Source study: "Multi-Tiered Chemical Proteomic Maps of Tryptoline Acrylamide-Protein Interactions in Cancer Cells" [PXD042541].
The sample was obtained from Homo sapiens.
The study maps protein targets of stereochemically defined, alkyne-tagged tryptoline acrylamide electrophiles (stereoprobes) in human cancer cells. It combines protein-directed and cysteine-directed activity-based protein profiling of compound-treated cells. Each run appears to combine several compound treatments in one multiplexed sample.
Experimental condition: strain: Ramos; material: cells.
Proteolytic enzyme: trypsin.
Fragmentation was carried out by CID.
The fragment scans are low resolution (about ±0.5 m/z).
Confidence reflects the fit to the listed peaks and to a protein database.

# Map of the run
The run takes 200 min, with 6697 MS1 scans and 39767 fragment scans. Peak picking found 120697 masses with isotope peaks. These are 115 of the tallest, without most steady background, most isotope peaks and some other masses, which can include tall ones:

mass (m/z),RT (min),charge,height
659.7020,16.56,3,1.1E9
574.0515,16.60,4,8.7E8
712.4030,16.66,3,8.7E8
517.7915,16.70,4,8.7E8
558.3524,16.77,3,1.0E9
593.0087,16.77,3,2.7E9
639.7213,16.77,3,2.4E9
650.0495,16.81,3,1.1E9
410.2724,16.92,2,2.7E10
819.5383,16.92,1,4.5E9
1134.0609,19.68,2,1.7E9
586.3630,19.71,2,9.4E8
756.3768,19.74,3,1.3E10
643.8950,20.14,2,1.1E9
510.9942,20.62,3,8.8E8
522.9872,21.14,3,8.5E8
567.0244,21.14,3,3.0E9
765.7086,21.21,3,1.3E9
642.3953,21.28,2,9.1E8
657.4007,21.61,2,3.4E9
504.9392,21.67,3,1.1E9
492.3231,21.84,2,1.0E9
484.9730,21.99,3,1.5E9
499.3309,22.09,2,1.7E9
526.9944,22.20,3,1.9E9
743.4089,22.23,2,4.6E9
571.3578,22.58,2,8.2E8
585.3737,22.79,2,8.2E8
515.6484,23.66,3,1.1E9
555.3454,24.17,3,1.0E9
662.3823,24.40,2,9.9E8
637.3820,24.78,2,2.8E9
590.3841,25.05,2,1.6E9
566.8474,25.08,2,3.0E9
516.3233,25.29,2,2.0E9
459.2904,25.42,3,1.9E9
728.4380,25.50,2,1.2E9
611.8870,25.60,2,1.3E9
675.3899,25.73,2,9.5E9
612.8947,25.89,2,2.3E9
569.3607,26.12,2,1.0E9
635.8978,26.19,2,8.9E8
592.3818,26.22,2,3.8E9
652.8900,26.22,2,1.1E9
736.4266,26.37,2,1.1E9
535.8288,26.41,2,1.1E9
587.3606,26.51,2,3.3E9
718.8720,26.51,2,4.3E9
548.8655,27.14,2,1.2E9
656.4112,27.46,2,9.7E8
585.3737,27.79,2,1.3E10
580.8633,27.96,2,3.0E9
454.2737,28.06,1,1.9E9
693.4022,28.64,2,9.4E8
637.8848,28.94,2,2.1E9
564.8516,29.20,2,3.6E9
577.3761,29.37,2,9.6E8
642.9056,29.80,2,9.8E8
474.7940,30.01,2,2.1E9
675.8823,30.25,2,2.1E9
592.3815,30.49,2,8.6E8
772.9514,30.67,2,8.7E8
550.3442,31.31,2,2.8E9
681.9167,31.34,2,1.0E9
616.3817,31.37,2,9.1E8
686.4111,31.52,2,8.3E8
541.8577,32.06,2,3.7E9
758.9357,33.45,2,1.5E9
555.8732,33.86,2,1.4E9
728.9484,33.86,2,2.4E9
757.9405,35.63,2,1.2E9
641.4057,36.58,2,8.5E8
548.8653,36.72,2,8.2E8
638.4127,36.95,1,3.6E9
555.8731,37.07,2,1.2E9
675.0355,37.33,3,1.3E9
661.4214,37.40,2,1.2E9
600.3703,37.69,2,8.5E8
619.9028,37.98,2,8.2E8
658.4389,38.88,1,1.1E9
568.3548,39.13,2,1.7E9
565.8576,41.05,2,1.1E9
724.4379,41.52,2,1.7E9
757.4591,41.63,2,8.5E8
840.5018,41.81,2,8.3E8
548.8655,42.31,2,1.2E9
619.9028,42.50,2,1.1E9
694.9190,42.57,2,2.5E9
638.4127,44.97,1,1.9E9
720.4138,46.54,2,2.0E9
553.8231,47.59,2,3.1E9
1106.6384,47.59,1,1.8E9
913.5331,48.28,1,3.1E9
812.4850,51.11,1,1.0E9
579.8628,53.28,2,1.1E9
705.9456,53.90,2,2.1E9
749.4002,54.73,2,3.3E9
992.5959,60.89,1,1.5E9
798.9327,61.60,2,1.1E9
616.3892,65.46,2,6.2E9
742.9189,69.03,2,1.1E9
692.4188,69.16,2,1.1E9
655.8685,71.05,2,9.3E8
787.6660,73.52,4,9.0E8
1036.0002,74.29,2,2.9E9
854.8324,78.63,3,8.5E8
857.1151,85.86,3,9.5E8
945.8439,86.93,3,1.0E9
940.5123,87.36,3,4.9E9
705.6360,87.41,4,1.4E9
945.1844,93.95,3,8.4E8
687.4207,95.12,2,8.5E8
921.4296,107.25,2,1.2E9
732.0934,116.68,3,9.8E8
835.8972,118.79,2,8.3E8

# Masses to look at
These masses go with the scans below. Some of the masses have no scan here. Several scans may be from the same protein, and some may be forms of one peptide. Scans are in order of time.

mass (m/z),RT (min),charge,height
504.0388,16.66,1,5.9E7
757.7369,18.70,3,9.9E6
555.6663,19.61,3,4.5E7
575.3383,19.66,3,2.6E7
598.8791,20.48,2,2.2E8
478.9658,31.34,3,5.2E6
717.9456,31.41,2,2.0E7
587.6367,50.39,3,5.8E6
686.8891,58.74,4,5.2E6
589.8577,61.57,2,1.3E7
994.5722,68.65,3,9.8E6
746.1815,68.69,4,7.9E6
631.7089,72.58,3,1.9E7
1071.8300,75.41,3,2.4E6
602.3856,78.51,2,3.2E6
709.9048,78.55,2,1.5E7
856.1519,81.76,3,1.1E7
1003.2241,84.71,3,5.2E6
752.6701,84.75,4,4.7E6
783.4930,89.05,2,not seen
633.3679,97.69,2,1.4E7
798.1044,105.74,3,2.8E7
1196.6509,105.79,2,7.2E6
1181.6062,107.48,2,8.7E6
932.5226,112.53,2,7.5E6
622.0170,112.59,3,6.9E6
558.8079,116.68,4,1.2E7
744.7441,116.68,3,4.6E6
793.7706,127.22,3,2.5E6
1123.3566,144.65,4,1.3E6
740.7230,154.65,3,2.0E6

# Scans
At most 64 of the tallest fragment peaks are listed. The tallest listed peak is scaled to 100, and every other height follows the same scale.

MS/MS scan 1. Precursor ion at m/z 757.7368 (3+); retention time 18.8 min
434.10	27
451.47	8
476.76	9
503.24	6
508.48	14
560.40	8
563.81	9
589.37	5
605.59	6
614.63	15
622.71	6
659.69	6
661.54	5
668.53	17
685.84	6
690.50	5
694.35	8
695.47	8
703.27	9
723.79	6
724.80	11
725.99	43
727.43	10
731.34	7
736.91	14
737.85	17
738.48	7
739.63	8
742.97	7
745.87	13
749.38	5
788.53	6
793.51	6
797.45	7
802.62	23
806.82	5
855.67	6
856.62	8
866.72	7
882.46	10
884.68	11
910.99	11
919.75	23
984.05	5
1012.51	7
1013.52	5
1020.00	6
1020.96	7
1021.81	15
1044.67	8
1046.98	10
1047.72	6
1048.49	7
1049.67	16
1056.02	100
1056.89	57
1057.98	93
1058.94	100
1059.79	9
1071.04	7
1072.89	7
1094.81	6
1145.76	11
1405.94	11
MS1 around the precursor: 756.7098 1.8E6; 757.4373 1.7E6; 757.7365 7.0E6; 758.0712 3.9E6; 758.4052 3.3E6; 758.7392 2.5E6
Proposed peptides:
* [TMTpro]-EK[TMTpro]PYTC[Carbamidomethyl]SEC[Carbamidomethyl]GK[TMTpro] (99%)
Labelled peaks: 434.10 (b2++ or y5-H2O++); 451.47 (y1); 508.48 (y2); 605.59 (b5-H2O++); 614.63 (b5++); 668.53 (y3); 694.35 (b6++ or y9-H2O++); 797.45 (y4); 802.62 (b8++); 866.72 (b2); 882.46 (b9++); 884.68 (y5); 919.75 (y10++); 1044.67 (y6); 1145.76 (y7); 1405.94 (y9)

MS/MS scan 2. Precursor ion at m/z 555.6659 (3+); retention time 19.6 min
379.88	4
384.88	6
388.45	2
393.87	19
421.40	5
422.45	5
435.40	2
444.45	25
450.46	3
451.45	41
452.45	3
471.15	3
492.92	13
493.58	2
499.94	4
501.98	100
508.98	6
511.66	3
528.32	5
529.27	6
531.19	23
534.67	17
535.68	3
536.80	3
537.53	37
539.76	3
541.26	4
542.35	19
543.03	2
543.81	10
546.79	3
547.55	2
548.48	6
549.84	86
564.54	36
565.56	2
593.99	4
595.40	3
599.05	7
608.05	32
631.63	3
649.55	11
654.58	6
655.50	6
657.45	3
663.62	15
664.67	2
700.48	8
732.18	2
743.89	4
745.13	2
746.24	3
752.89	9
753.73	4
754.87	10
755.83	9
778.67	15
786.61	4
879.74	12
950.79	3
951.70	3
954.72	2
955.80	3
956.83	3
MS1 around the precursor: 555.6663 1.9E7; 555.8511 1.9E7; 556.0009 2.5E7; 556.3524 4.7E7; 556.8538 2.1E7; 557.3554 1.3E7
Proposed peptides:
* [TMTpro]-ATATHTDVLK[TMTpro] (99%)
Labelled peaks: 393.87 (b5++); 444.45 (b6++); 451.45 (y1); 452.45 (y1 isotope); 492.92 (b7-H2O++); 501.98 (b7++); 508.98 (y6++); 542.35 (b8-H2O++); 548.48 (b3); 549.84 (precursor-H2O+++); 564.54 (y2); 565.56 (y2 isotope); 608.05 (b9++); 649.55 (b4); 663.62 (y3); 664.67 (y3 isotope); 778.67 (y4); 786.61 (b5); 879.74 (y5)

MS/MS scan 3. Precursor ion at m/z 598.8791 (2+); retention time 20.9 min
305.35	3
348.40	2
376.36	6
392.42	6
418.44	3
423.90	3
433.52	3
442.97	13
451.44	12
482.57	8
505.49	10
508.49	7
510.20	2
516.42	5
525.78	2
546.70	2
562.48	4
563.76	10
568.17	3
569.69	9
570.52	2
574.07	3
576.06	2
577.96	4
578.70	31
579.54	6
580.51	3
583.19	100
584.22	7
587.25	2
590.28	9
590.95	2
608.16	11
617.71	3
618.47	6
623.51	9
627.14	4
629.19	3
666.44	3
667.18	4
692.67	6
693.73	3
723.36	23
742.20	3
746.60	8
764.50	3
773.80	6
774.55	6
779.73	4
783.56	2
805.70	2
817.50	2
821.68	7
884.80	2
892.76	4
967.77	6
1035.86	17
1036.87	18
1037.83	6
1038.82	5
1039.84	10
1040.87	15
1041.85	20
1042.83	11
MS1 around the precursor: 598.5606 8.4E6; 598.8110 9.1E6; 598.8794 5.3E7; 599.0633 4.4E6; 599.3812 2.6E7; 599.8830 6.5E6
Proposed peptides: not identified

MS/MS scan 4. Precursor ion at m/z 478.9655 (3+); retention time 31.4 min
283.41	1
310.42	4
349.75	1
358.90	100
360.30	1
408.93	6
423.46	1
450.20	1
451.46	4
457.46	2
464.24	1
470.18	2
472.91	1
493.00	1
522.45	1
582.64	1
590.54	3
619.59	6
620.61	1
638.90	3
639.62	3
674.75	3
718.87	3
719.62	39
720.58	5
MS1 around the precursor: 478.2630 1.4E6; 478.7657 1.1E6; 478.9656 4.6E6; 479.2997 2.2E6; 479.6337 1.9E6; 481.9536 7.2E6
Proposed peptides:
* [TMTpro]-TLAEPPAK[TMTpro] (99%)
Labelled peaks: 310.42 (y3++); 358.90 (y4++); 408.93 (b5++); 451.46 (y1); 590.54 (b3); 619.59 (y3); 620.61 (y3 isotope); 719.62 (b4); 720.58 (b4 isotope)

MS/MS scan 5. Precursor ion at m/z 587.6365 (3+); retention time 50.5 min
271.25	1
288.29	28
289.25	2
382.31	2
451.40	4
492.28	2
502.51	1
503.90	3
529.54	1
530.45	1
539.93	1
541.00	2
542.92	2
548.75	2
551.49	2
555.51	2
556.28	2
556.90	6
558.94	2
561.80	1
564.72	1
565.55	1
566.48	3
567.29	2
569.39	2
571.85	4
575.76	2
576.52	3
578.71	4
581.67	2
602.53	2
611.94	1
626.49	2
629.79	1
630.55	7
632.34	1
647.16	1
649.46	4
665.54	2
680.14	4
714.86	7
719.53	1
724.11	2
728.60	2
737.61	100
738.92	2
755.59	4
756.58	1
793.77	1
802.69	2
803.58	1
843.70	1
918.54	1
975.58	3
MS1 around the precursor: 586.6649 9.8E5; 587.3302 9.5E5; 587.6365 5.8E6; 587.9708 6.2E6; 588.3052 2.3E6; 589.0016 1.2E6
Proposed peptides:
* [TMTpro]-SYAEYGHFVDIR (99%)
Labelled peaks: 288.29 (y2); 503.90 (y8++); 556.90 (b7++); 630.55 (b8++); 649.46 (y5); 680.14 (b9++); 737.61 (b10++); 755.59 (b4); 756.58 (b4 isotope); 975.58 (b6)

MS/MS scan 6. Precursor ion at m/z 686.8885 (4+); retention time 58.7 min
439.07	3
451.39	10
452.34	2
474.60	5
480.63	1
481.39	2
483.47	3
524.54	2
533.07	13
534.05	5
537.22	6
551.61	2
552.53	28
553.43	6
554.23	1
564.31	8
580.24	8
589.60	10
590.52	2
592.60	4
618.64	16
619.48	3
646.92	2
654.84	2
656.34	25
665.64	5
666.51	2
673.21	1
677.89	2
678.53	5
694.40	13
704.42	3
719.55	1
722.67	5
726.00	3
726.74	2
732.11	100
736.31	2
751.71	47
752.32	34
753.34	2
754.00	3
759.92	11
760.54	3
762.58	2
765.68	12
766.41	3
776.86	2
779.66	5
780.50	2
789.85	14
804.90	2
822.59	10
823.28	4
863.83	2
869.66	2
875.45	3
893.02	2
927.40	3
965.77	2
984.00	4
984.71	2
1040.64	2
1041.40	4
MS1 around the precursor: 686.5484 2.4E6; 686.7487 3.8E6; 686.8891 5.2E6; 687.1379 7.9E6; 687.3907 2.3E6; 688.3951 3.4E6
Proposed peptides:
* [TMTpro]-HFLEESEK[TMTpro]EDLNITK[TMTpro] (99%)
Labelled peaks: 451.39 (y1); 452.34 (y1 isotope); 552.53 (y2); 553.43 (y2 isotope); 618.64 (b10+++); 656.34 (b11+++); 665.64 (y3); 666.51 (y3 isotope); 694.40 (b12+++); 732.11 (b13+++); 765.68 (b14+++); 779.66 (y4); 780.50 (y4 isotope); 869.66 (b9++)

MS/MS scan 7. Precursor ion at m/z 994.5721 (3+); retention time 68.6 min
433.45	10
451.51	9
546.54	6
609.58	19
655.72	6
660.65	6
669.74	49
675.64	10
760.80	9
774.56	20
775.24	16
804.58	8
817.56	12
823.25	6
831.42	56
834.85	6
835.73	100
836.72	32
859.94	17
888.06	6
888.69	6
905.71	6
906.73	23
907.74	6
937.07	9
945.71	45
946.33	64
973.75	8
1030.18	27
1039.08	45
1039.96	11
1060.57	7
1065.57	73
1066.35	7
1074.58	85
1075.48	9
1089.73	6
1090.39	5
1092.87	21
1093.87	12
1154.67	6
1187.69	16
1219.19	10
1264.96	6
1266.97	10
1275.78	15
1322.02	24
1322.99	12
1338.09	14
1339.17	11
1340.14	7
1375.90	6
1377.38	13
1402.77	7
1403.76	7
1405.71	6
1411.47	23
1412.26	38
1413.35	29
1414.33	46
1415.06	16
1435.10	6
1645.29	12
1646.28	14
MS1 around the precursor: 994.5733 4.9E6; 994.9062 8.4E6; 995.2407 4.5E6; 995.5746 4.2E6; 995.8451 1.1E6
Proposed peptides:
* [TMTpro]-QIEETK[TMTpro]PLLGGDVSAPEGTK[TMTpro] (99%)
Labelled peaks: 433.45 (b1); 451.51 (y1); 546.54 (b2); 609.58 (y3); 669.74 (b6++); 675.64 (b3); 774.56 (y13++ or b8++); 804.58 (b4); 823.25 (y14++); 831.42 (b9++); 835.73 (y5); 836.72 (y5 isotope); 859.94 (b10++); 905.71 (b5); 906.73 (y6); 907.74 (y6 isotope); 945.71 (b12++); 1039.08 (b14++ or y15++); 1065.57 (b15-H2O++); 1074.58 (b15++); 1089.73 (y16++); 1092.87 (y8); 1093.87 (y8 isotope); 1264.96 (y10); 1322.02 (y11); 1322.99 (y11 isotope); 1338.09 (b6); 1339.17 (b6 isotope)

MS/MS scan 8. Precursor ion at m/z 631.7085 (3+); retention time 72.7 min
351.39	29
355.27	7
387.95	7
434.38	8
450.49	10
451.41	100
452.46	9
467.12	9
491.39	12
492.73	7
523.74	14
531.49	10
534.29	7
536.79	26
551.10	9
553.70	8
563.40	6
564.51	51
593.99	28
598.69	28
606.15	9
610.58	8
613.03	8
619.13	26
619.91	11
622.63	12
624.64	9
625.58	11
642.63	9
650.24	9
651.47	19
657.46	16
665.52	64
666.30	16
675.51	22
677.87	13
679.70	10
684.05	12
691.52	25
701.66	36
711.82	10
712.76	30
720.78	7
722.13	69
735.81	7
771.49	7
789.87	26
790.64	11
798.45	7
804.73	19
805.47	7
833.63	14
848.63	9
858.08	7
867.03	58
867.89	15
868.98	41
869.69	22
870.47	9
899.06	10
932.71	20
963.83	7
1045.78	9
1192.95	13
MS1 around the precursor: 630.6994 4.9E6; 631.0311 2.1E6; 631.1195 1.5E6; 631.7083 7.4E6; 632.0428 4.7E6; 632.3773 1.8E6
Proposed peptides:
* [TMTpro]-EIQEQLFHIK[TMTpro] (99%)
Labelled peaks: 351.39 (y3++); 434.38 (b1); 451.41 (y1); 452.46 (y1 isotope); 467.12 (b5++); 523.74 (b6++); 564.51 (y2); 665.52 (b8++); 675.51 (b3); 701.66 (y3); 722.13 (b9++); 804.73 (b4); 848.63 (y4); 932.71 (b5); 1045.78 (b6); 1192.95 (b7)

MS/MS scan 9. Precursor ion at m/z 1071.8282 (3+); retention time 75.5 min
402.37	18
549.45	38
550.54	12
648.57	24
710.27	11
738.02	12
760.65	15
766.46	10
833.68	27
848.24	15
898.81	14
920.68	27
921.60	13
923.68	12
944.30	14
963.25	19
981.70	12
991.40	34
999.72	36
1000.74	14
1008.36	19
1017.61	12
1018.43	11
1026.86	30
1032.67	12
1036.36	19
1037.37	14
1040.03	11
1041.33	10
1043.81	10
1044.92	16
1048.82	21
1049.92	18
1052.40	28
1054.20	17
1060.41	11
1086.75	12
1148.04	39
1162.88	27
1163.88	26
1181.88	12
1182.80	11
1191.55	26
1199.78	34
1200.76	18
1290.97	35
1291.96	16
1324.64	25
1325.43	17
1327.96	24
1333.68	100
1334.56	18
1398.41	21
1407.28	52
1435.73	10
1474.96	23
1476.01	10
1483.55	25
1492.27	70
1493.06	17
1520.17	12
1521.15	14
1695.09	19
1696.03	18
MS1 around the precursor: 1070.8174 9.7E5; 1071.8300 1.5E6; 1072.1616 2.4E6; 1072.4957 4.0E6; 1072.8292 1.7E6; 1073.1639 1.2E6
Proposed peptides:
* [TMTpro]-C[Carbamidomethyl]DNSSMSLQM[Oxidation]GYTQGANQSGQVFGLGR (95%)
Labelled peaks: 402.37 (y4); 549.45 (y5); 550.54 (y5 isotope); 648.57 (y6); 710.27 (y14++); 760.65 (y15++); 833.68 (y8); 898.81 (b13++); 920.68 (y9); 921.60 (y9 isotope); 944.30 (y18++); 981.70 (b6-H2O); 991.40 (b15++); 999.72 (b6); 1000.74 (b6 isotope); 1008.36 (y19++); 1026.86 (b16++); 1048.82 (y10); 1086.75 (b7); 1162.88 (y11); 1199.78 (b8); 1200.76 (b8 isotope); 1290.97 (y13); 1291.96 (y13 isotope); 1327.96 (b9); 1474.96 (b10); 1476.01 (b10 isotope); 1695.09 (b12); 1696.03 (b12 isotope)

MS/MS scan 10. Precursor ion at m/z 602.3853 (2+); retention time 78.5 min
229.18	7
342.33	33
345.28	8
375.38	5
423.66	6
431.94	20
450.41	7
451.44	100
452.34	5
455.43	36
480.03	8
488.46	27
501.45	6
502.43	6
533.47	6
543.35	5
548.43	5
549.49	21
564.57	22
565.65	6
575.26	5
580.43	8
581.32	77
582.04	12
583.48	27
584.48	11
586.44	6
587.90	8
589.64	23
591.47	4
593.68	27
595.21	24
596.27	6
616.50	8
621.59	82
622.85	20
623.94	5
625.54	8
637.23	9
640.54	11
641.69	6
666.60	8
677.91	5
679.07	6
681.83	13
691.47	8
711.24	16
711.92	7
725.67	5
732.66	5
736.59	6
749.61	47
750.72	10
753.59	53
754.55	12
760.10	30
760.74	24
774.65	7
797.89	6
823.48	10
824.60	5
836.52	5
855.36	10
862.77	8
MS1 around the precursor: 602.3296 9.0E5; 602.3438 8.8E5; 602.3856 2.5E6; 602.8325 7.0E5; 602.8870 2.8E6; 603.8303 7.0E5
Proposed peptides:
* DILLQGLK[TMTpro] (99%)
Labelled peaks: 229.18 (b2); 342.33 (b3); 375.38 (y4++); 431.94 (y5++); 451.44 (y1); 452.34 (y1 isotope); 455.43 (b4); 488.46 (y6++); 564.57 (y2); 565.65 (y2 isotope); 583.48 (b5); 584.48 (b5 isotope); 593.68 (precursor-H2O++); 621.59 (y3); 640.54 (b6); 641.69 (b6 isotope); 732.66 (y4-NH3); 736.59 (b7-NH3); 749.61 (y4); 750.72 (y4 isotope); 753.59 (b7); 754.55 (b7 isotope); 862.77 (y5)

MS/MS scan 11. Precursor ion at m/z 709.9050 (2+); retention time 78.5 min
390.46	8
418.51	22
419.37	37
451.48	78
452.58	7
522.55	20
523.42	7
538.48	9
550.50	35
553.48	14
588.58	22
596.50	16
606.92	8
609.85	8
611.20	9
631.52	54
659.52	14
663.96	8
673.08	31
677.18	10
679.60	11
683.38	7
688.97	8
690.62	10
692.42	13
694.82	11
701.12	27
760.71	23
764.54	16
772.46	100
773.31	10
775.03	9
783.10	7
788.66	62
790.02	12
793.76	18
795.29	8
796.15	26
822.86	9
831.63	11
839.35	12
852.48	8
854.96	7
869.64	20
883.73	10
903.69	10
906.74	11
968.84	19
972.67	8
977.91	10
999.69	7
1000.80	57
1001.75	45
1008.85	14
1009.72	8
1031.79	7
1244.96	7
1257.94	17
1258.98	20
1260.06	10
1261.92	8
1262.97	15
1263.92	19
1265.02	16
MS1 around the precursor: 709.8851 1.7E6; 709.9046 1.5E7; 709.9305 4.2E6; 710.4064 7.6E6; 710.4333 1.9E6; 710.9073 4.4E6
Proposed peptides:
* [TMTpro]-LGLAEPDMLR (99%)
Labelled peaks: 390.46 (a1); 418.51 (b1); 419.37 (y3); 588.58 (b3); 631.52 (y5); 659.52 (b4); 701.12 (precursor-H2O++); 760.71 (a5 or y6); 788.66 (b5); 831.63 (y7); 1000.80 (b7); 1244.96 (b9)

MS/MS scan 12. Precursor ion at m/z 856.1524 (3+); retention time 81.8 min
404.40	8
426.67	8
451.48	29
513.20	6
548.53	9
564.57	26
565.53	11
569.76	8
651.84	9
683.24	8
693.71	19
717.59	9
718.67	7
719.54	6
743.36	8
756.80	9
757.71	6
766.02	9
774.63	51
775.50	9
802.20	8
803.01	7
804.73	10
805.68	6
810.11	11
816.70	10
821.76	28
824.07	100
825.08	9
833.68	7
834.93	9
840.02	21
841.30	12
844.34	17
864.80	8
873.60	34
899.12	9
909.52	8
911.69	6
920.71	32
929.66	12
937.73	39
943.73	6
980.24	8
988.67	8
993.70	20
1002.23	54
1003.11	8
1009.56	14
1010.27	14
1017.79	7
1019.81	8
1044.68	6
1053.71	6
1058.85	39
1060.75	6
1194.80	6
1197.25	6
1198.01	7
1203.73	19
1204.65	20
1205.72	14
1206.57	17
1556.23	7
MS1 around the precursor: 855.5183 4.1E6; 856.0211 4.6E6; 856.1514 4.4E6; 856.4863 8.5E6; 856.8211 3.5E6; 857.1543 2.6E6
Proposed peptides:
* [TMTpro]-K[TMTpro]DFESSMNVVQEIK[TMTpro] (99%)
Labelled peaks: 451.48 (y1); 564.57 (y2); 565.53 (y2 isotope); 693.71 (y3); 717.59 (b7++); 774.63 (b8++); 821.76 (y4); 824.07 (b9++); 864.80 (b10-H2O++); 873.60 (b10++); 920.71 (y5); 937.73 (b11++); 1002.23 (b12++); 1019.81 (y6); 1058.85 (b13++)

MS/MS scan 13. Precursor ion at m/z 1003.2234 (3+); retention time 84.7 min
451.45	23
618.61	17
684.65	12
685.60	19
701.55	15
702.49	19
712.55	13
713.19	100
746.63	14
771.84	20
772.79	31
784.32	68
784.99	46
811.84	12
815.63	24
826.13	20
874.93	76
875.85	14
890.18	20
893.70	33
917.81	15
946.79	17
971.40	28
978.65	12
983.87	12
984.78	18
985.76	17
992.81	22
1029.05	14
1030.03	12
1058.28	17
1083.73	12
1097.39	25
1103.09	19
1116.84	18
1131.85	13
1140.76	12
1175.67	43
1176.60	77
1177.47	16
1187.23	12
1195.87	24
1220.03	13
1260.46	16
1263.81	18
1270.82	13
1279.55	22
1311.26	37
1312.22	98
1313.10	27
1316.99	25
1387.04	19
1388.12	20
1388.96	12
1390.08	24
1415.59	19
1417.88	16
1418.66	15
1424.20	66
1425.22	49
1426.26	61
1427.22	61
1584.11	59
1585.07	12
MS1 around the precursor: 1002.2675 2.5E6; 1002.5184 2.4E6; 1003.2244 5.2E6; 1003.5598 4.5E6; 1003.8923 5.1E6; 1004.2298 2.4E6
Proposed peptides:
* [TMTpro]-ALEQFVK[TMTpro]PEQLDGENSYK[TMTpro] (99%)
Labelled peaks: 451.45 (y1); 618.61 (b3); 684.65 (y3-NH3); 701.55 (y3); 713.19 (b7++); 746.63 (b4); 815.63 (y4); 826.13 (b9++); 890.18 (b10++); 893.70 (b5); 946.79 (b11++); 984.78 (y6-NH3); 992.81 (b6); 1058.28 (y13++); 1097.39 (b14++); 1116.84 (y7); 1131.85 (y14++); 1195.87 (y15++); 1260.46 (y16++); 1279.55 (b17++); 1316.99 (y17++); 1584.11 (y11); 1585.07 (y11 isotope)

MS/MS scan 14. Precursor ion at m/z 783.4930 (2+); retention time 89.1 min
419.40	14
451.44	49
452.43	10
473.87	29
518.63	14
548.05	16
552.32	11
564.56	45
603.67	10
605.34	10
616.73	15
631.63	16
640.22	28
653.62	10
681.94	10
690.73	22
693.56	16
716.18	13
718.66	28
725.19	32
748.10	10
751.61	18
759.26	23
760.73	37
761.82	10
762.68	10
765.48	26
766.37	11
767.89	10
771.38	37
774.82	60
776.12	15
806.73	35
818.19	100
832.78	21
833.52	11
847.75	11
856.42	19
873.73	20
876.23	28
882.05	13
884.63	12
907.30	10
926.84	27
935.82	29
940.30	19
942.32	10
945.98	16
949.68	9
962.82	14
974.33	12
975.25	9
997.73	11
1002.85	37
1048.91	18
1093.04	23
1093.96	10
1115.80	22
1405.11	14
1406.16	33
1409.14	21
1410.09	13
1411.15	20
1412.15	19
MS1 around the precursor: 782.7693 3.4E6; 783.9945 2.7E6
Proposed peptides:
* [TMTpro]-NVLELEIK[TMTpro] (99%)
Labelled peaks: 419.40 (b1); 451.44 (y1); 452.43 (y1 isotope); 518.63 (b2); 564.56 (y2); 603.67 (a3); 631.63 (b3); 693.56 (y3); 760.73 (b4); 761.82 (b4 isotope); 774.82 (precursor-H2O++); 806.73 (y4); 873.73 (b5); 935.82 (y5); 1002.85 (b6); 1048.91 (y6); 1115.80 (b7)

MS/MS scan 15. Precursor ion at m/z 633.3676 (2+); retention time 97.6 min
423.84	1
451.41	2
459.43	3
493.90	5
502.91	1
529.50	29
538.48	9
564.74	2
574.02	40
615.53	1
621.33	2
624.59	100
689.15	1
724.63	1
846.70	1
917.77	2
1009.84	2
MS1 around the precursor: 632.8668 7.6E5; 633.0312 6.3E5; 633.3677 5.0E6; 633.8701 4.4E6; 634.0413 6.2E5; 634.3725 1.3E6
Proposed peptides:
* [TMTpro]-LLESVASAAT (60%)
* other (40%)
Labelled peaks: 624.59 (precursor-H2O++)

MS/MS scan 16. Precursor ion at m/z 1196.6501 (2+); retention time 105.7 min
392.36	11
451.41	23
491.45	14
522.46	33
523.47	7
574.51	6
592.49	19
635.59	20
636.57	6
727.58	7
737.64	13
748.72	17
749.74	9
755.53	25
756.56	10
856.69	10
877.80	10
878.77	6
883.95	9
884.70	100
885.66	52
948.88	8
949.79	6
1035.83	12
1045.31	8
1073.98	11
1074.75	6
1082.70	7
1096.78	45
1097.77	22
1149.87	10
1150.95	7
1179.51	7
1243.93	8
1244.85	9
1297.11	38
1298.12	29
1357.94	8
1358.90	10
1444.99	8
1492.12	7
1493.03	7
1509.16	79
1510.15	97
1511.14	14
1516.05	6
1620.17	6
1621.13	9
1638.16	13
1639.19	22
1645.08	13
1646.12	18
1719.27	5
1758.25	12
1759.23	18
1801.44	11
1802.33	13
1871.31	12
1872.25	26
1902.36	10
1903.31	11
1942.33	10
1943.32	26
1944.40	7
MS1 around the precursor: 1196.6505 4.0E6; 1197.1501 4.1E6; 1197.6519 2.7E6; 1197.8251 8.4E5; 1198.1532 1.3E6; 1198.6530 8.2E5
Proposed peptides:
* [TMTpro]-SVTYEPDFNSAELLAK[TMTpro] (99%)
Labelled peaks: 392.36 (b1); 451.41 (y1); 491.45 (b2); 522.46 (y2); 523.47 (y2 isotope); 574.51 (b3-H2O); 592.49 (b3); 635.59 (y3); 636.57 (y3 isotope); 727.58 (a4); 737.64 (b4-H2O); 748.72 (y4); 749.74 (y4 isotope); 755.53 (b4); 756.56 (b4 isotope); 856.69 (a5); 877.80 (y5); 878.77 (y5 isotope); 884.70 (b5); 885.66 (b5 isotope); 948.88 (y6); 1035.83 (y7); 1096.78 (b7); 1097.77 (b7 isotope); 1149.87 (y8); 1150.95 (y8 isotope); 1243.93 (b8); 1297.11 (y9); 1298.12 (y9 isotope); 1357.94 (b9); 1444.99 (b10); 1492.12 (y11-NH3); 1493.03 (y11-NH3 isotope); 1509.16 (y11); 1516.05 (b11); 1620.17 (y12-H2O); 1621.13 (y12-NH3); 1638.16 (y12); 1645.08 (b12); 1758.25 (b13); 1871.31 (b14); 1902.36 (y14); 1903.31 (y14 isotope); 1942.33 (b15)

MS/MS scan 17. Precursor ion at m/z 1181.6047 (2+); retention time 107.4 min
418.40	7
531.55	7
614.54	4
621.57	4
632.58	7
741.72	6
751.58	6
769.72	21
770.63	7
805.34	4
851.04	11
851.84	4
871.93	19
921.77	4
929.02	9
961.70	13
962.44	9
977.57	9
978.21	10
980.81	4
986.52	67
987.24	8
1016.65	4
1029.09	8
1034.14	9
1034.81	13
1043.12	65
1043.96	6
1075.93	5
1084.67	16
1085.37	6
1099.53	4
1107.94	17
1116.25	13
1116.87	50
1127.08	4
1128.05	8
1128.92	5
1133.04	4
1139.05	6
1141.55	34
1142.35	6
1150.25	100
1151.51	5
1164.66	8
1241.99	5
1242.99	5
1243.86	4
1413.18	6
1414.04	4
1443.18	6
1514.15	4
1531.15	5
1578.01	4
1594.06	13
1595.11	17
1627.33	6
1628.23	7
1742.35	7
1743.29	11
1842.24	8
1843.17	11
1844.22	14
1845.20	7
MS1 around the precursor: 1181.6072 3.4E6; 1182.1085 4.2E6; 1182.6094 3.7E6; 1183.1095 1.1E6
Proposed peptides: unknown

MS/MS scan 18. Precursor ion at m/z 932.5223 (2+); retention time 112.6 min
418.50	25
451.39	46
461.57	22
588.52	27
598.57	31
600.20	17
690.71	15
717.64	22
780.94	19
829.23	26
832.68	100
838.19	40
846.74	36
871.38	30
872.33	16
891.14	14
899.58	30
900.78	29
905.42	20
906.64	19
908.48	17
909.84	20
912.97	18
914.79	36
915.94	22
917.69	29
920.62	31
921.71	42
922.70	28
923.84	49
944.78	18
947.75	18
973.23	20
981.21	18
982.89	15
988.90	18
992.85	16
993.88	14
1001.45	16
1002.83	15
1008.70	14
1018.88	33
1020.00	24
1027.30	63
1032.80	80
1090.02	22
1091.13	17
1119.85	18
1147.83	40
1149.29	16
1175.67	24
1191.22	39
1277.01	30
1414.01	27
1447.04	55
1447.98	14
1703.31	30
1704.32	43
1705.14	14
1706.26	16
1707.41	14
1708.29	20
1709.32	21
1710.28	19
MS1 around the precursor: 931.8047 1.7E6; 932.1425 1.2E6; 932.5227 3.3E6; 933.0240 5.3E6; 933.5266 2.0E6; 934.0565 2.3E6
Proposed peptides:
* [TMTpro]-IGIEEADSFFK[TMTpro] (99%)
Labelled peaks: 418.50 (b1); 451.39 (y1); 588.52 (b3); 598.57 (y2); 717.64 (b4); 832.68 (y4); 846.74 (b5); 917.69 (b6); 923.84 (precursor-H2O++); 947.75 (y5); 1018.88 (y6); 1020.00 (y6 isotope); 1032.80 (b7); 1119.85 (b8); 1147.83 (y7); 1277.01 (y8); 1414.01 (b10); 1447.04 (y10); 1447.98 (y10 isotope)

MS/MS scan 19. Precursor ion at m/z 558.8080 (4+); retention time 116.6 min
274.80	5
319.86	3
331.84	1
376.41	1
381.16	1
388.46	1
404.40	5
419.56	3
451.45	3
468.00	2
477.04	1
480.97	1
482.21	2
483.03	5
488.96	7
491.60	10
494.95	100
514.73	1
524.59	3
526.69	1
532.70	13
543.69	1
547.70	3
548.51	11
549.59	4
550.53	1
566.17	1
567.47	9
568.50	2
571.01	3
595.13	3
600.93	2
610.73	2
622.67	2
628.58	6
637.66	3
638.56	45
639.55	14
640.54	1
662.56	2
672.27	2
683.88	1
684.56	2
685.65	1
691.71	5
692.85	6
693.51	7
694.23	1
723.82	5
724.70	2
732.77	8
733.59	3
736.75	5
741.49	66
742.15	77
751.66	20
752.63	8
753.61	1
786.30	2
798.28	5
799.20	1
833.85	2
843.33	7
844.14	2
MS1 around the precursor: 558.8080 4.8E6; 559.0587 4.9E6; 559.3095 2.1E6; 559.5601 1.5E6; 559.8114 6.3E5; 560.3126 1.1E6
Proposed peptides:
* [TMTpro]-SPPSYSVLYPSSDPK[TMTpro] (90%)
Labelled peaks: 451.45 (y1); 548.51 (y2); 742.15 (b11++)

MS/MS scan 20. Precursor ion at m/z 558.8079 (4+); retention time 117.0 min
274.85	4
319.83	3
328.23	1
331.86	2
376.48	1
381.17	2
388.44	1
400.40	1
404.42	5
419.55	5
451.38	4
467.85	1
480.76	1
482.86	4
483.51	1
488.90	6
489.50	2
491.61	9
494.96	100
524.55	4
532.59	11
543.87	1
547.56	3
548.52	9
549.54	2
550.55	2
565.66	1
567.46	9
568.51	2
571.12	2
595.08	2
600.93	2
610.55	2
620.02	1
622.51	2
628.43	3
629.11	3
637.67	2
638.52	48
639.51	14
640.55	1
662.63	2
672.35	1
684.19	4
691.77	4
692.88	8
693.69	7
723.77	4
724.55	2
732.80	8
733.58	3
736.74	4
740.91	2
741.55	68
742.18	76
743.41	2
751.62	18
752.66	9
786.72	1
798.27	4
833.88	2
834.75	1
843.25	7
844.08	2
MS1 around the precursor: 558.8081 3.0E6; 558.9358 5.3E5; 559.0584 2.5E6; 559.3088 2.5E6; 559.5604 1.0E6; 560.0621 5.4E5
The same precursor as scan 19 and at about the same time. Recurring here: scan 19's b11++, y1 and y2.
Proposed peptides:
* [TMTpro]-SPPSYSVLYPSSDPK[TMTpro] (65%)
* other (35%)
Labelled peaks: 451.38 (y1); 548.52 (y2); 549.54 (y2 isotope); 732.80 (b11-H2O++); 742.18 (b11++)

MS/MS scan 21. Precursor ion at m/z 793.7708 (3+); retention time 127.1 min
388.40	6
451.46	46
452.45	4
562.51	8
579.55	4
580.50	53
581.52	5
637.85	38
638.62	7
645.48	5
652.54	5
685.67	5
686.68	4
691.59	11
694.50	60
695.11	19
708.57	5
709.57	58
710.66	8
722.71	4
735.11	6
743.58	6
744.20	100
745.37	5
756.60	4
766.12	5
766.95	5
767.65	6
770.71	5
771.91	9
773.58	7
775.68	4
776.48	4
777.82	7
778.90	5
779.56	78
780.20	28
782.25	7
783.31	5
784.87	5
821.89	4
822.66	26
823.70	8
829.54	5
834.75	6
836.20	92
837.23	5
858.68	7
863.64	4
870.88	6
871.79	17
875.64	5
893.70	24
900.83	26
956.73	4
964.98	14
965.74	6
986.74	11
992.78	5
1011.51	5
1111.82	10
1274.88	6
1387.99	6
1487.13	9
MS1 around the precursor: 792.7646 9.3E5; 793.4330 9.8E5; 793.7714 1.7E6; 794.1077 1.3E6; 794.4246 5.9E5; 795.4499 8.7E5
Proposed peptides:
* [TMTpro]-LAYSEAGDYLVAIEEK[TMTpro] (99%)
Labelled peaks: 451.46 (y1); 452.45 (y1 isotope); 562.51 (y2-H2O); 580.50 (y2); 581.52 (y2 isotope); 637.85 (b9++); 652.54 (b3); 691.59 (y3-H2O); 694.50 (b10++); 709.57 (y3); 710.66 (y3 isotope); 735.11 (b11-H2O++); 744.20 (b11++); 756.60 (y11++); 779.56 (b12++); 822.66 (y4); 823.70 (y4 isotope); 836.20 (b13++); 875.64 (y5-H2O); 893.70 (y5); 900.83 (b14++); 964.98 (b15++); 992.78 (y6); 1111.82 (b8); 1274.88 (b9); 1387.99 (b10)

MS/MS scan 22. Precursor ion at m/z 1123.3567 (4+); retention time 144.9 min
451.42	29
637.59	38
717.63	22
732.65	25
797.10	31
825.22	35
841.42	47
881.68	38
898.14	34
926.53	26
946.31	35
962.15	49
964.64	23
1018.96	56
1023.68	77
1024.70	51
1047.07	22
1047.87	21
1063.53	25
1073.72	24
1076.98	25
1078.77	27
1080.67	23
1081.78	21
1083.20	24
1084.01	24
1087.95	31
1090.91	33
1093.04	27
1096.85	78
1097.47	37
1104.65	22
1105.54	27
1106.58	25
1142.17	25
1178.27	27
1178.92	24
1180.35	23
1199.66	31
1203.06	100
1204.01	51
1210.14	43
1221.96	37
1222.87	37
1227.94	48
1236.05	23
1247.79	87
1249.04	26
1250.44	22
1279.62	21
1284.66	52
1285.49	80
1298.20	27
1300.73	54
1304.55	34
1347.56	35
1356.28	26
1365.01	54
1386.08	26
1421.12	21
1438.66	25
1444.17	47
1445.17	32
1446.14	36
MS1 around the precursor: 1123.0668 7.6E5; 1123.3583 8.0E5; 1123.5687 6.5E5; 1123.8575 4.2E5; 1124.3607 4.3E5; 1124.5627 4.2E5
Proposed peptides:
* [TMTpro]-RTEEGISNEISQLESDDFVIC[Carbamidomethyl]QK[TMTpro]PLELLGEK[TMTpro] via the M+1 peak (80%)
* [TMTpro]-RTEEGISNEISQLESDDFVIC[Carbamidomethyl]Q[Deamidated]K[TMTpro]PLELLGEK[TMTpro] (5%)
* other (15%)
The 1 Da shift has two readings: isotope or deamidation.
Labelled peaks under the best match: 451.42 (y1); 637.59 (y3); 717.63 (b10++); 825.22 (b12++); 881.68 (b13++); 946.31 (b14++); 962.15 (y11++); 1047.07 (b16++); 1096.85 (b23+++); 1104.65 (b17++); 1105.54 (y7); 1178.27 (b18++); 1199.66 (y15++); 1227.94 (b19++); 1365.01 (y18++); 1421.12 (y19++)

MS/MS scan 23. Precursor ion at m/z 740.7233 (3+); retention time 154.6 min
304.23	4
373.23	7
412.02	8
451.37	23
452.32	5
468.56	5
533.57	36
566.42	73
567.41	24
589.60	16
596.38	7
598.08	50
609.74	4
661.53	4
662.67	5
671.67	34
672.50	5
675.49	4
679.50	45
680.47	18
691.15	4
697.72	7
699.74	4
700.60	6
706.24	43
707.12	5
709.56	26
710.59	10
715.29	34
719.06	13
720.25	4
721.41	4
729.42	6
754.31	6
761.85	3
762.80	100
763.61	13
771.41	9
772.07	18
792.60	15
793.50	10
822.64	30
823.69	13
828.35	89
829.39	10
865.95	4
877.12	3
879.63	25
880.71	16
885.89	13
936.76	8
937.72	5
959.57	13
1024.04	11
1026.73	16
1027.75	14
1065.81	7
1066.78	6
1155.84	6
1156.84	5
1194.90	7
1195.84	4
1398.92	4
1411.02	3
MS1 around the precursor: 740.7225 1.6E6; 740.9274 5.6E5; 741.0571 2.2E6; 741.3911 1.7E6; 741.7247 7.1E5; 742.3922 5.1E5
Proposed peptides:
* [TMTpro]-YQIINEEFSLLDFER (99%)
Labelled peaks: 304.23 (y2); 451.37 (y3); 452.32 (y3 isotope); 468.56 (b1); 533.57 (b6++); 566.42 (y4); 567.41 (y4 isotope); 596.38 (b2); 598.08 (b7++); 661.53 (y5-H2O); 662.67 (b8-H2O++); 671.67 (b8++); 679.50 (y5); 680.47 (y5 isotope); 691.15 (y11-H2O++); 706.24 (b9-H2O++); 709.56 (b3); 710.59 (b3 isotope); 715.29 (b9++); 762.80 (b10-H2O++); 771.41 (b10++); 792.60 (y6); 793.50 (y6 isotope); 822.64 (b4); 823.69 (b4 isotope); 828.35 (b11++); 879.63 (y7); 880.71 (y7 isotope); 885.89 (b12++); 936.76 (b5); 937.72 (b5 isotope); 1026.73 (y8); 1065.81 (b6); 1066.78 (b6 isotope); 1155.84 (y9); 1156.84 (y9 isotope); 1194.90 (b7); 1195.84 (b7 isotope); 1398.92 (y11)

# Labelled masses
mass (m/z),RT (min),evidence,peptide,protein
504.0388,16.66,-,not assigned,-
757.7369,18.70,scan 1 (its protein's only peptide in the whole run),[TMTpro]-EK[TMTpro]PYTC[Carbamidomethyl]SEC[Carbamidomethyl]GK[TMTpro],ZNF655 (or a close relative) (rests on one peptide)
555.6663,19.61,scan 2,[TMTpro]-ATATHTDVLK[TMTpro],NOL6
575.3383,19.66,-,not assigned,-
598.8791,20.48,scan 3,not assigned,-
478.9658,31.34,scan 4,[TMTpro]-TLAEPPAK[TMTpro],NOL6
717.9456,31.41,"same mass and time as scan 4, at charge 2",[TMTpro]-TLAEPPAK[TMTpro],NOL6
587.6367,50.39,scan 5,[TMTpro]-SYAEYGHFVDIR,TAF2
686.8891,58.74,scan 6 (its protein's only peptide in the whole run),[TMTpro]-HFLEESEK[TMTpro]EDLNITK[TMTpro],OMA1 (rests on one peptide)
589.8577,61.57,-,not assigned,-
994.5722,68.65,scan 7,[TMTpro]-QIEETK[TMTpro]PLLGGDVSAPEGTK[TMTpro],CMIP
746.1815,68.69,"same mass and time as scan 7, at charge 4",[TMTpro]-QIEETK[TMTpro]PLLGGDVSAPEGTK[TMTpro],CMIP
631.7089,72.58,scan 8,[TMTpro]-EIQEQLFHIK[TMTpro],RUBCNL
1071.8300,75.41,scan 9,[TMTpro]-C[Carbamidomethyl]DNSSMSLQM[Oxidation]GYTQGANQSGQVFGLGR,CNN2
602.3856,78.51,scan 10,DILLQGLK[TMTpro],VRK1
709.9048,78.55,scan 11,[TMTpro]-LGLAEPDMLR,ORC6
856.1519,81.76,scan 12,[TMTpro]-K[TMTpro]DFESSMNVVQEIK[TMTpro],RUBCNL
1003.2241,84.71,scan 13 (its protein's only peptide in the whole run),[TMTpro]-ALEQFVK[TMTpro]PEQLDGENSYK[TMTpro],USP42 (rests on one peptide)
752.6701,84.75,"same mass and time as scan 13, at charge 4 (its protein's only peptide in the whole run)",[TMTpro]-ALEQFVK[TMTpro]PEQLDGENSYK[TMTpro],USP42 (rests on one peptide)
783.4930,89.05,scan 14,[TMTpro]-NVLELEIK[TMTpro],TAF2
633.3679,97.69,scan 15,[TMTpro]-LLESVASAAT (uncertain),"RUBCNL, if the peptide is right"
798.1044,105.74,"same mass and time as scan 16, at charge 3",[TMTpro]-SVTYEPDFNSAELLAK[TMTpro],RUBCNL
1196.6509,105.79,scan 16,[TMTpro]-SVTYEPDFNSAELLAK[TMTpro],RUBCNL
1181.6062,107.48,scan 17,not assigned,-
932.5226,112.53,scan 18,[TMTpro]-IGIEEADSFFK[TMTpro],HPS3
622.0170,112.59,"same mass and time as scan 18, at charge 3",[TMTpro]-IGIEEADSFFK[TMTpro],HPS3
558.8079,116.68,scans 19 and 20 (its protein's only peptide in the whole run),[TMTpro]-SPPSYSVLYPSSDPK[TMTpro],SYNPO (rests on one peptide)
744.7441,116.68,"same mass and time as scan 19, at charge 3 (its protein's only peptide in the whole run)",[TMTpro]-SPPSYSVLYPSSDPK[TMTpro],SYNPO (rests on one peptide)
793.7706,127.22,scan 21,[TMTpro]-LAYSEAGDYLVAIEEK[TMTpro],HPS3
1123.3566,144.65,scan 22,[TMTpro]-RTEEGISNEISQLESDDFVIC[Carbamidomethyl]QK[TMTpro]PLELLGEK[TMTpro] via the M+1 peak (uncertain),HPS3
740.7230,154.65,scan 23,[TMTpro]-YQIINEEFSLLDFER,HPS3

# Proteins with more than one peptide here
- Scans 2 and 4: 2 peptides of Nucleolar protein 6 (NOL6, Q9H6R4). These scans cover residues 40-47 and 779-788 of its 1146 residues.
- Scans 5 and 14: 2 peptides of Transcription initiation factor TFIID subunit 2 (TAF2, Q6P1X5). These scans cover residues 542-549 and 876-887 of its 1199 residues.
- Scans 8, 12 and 16: 3 peptides of Protein associated with UVRAG as autophagy enhancer (RUBCNL, Q9H714). These scans cover residues 329-344, 382-395 and 524-533 of its 662 residues. Scan 15 may belong here too.
- Scans 18, 21, 22 and 23: 4 peptides of BLOC-2 complex member HPS3 (HPS3, Q969F9). These scans cover residues 67-82, 163-177, 234-264 and 754-764 of its 1004 residues.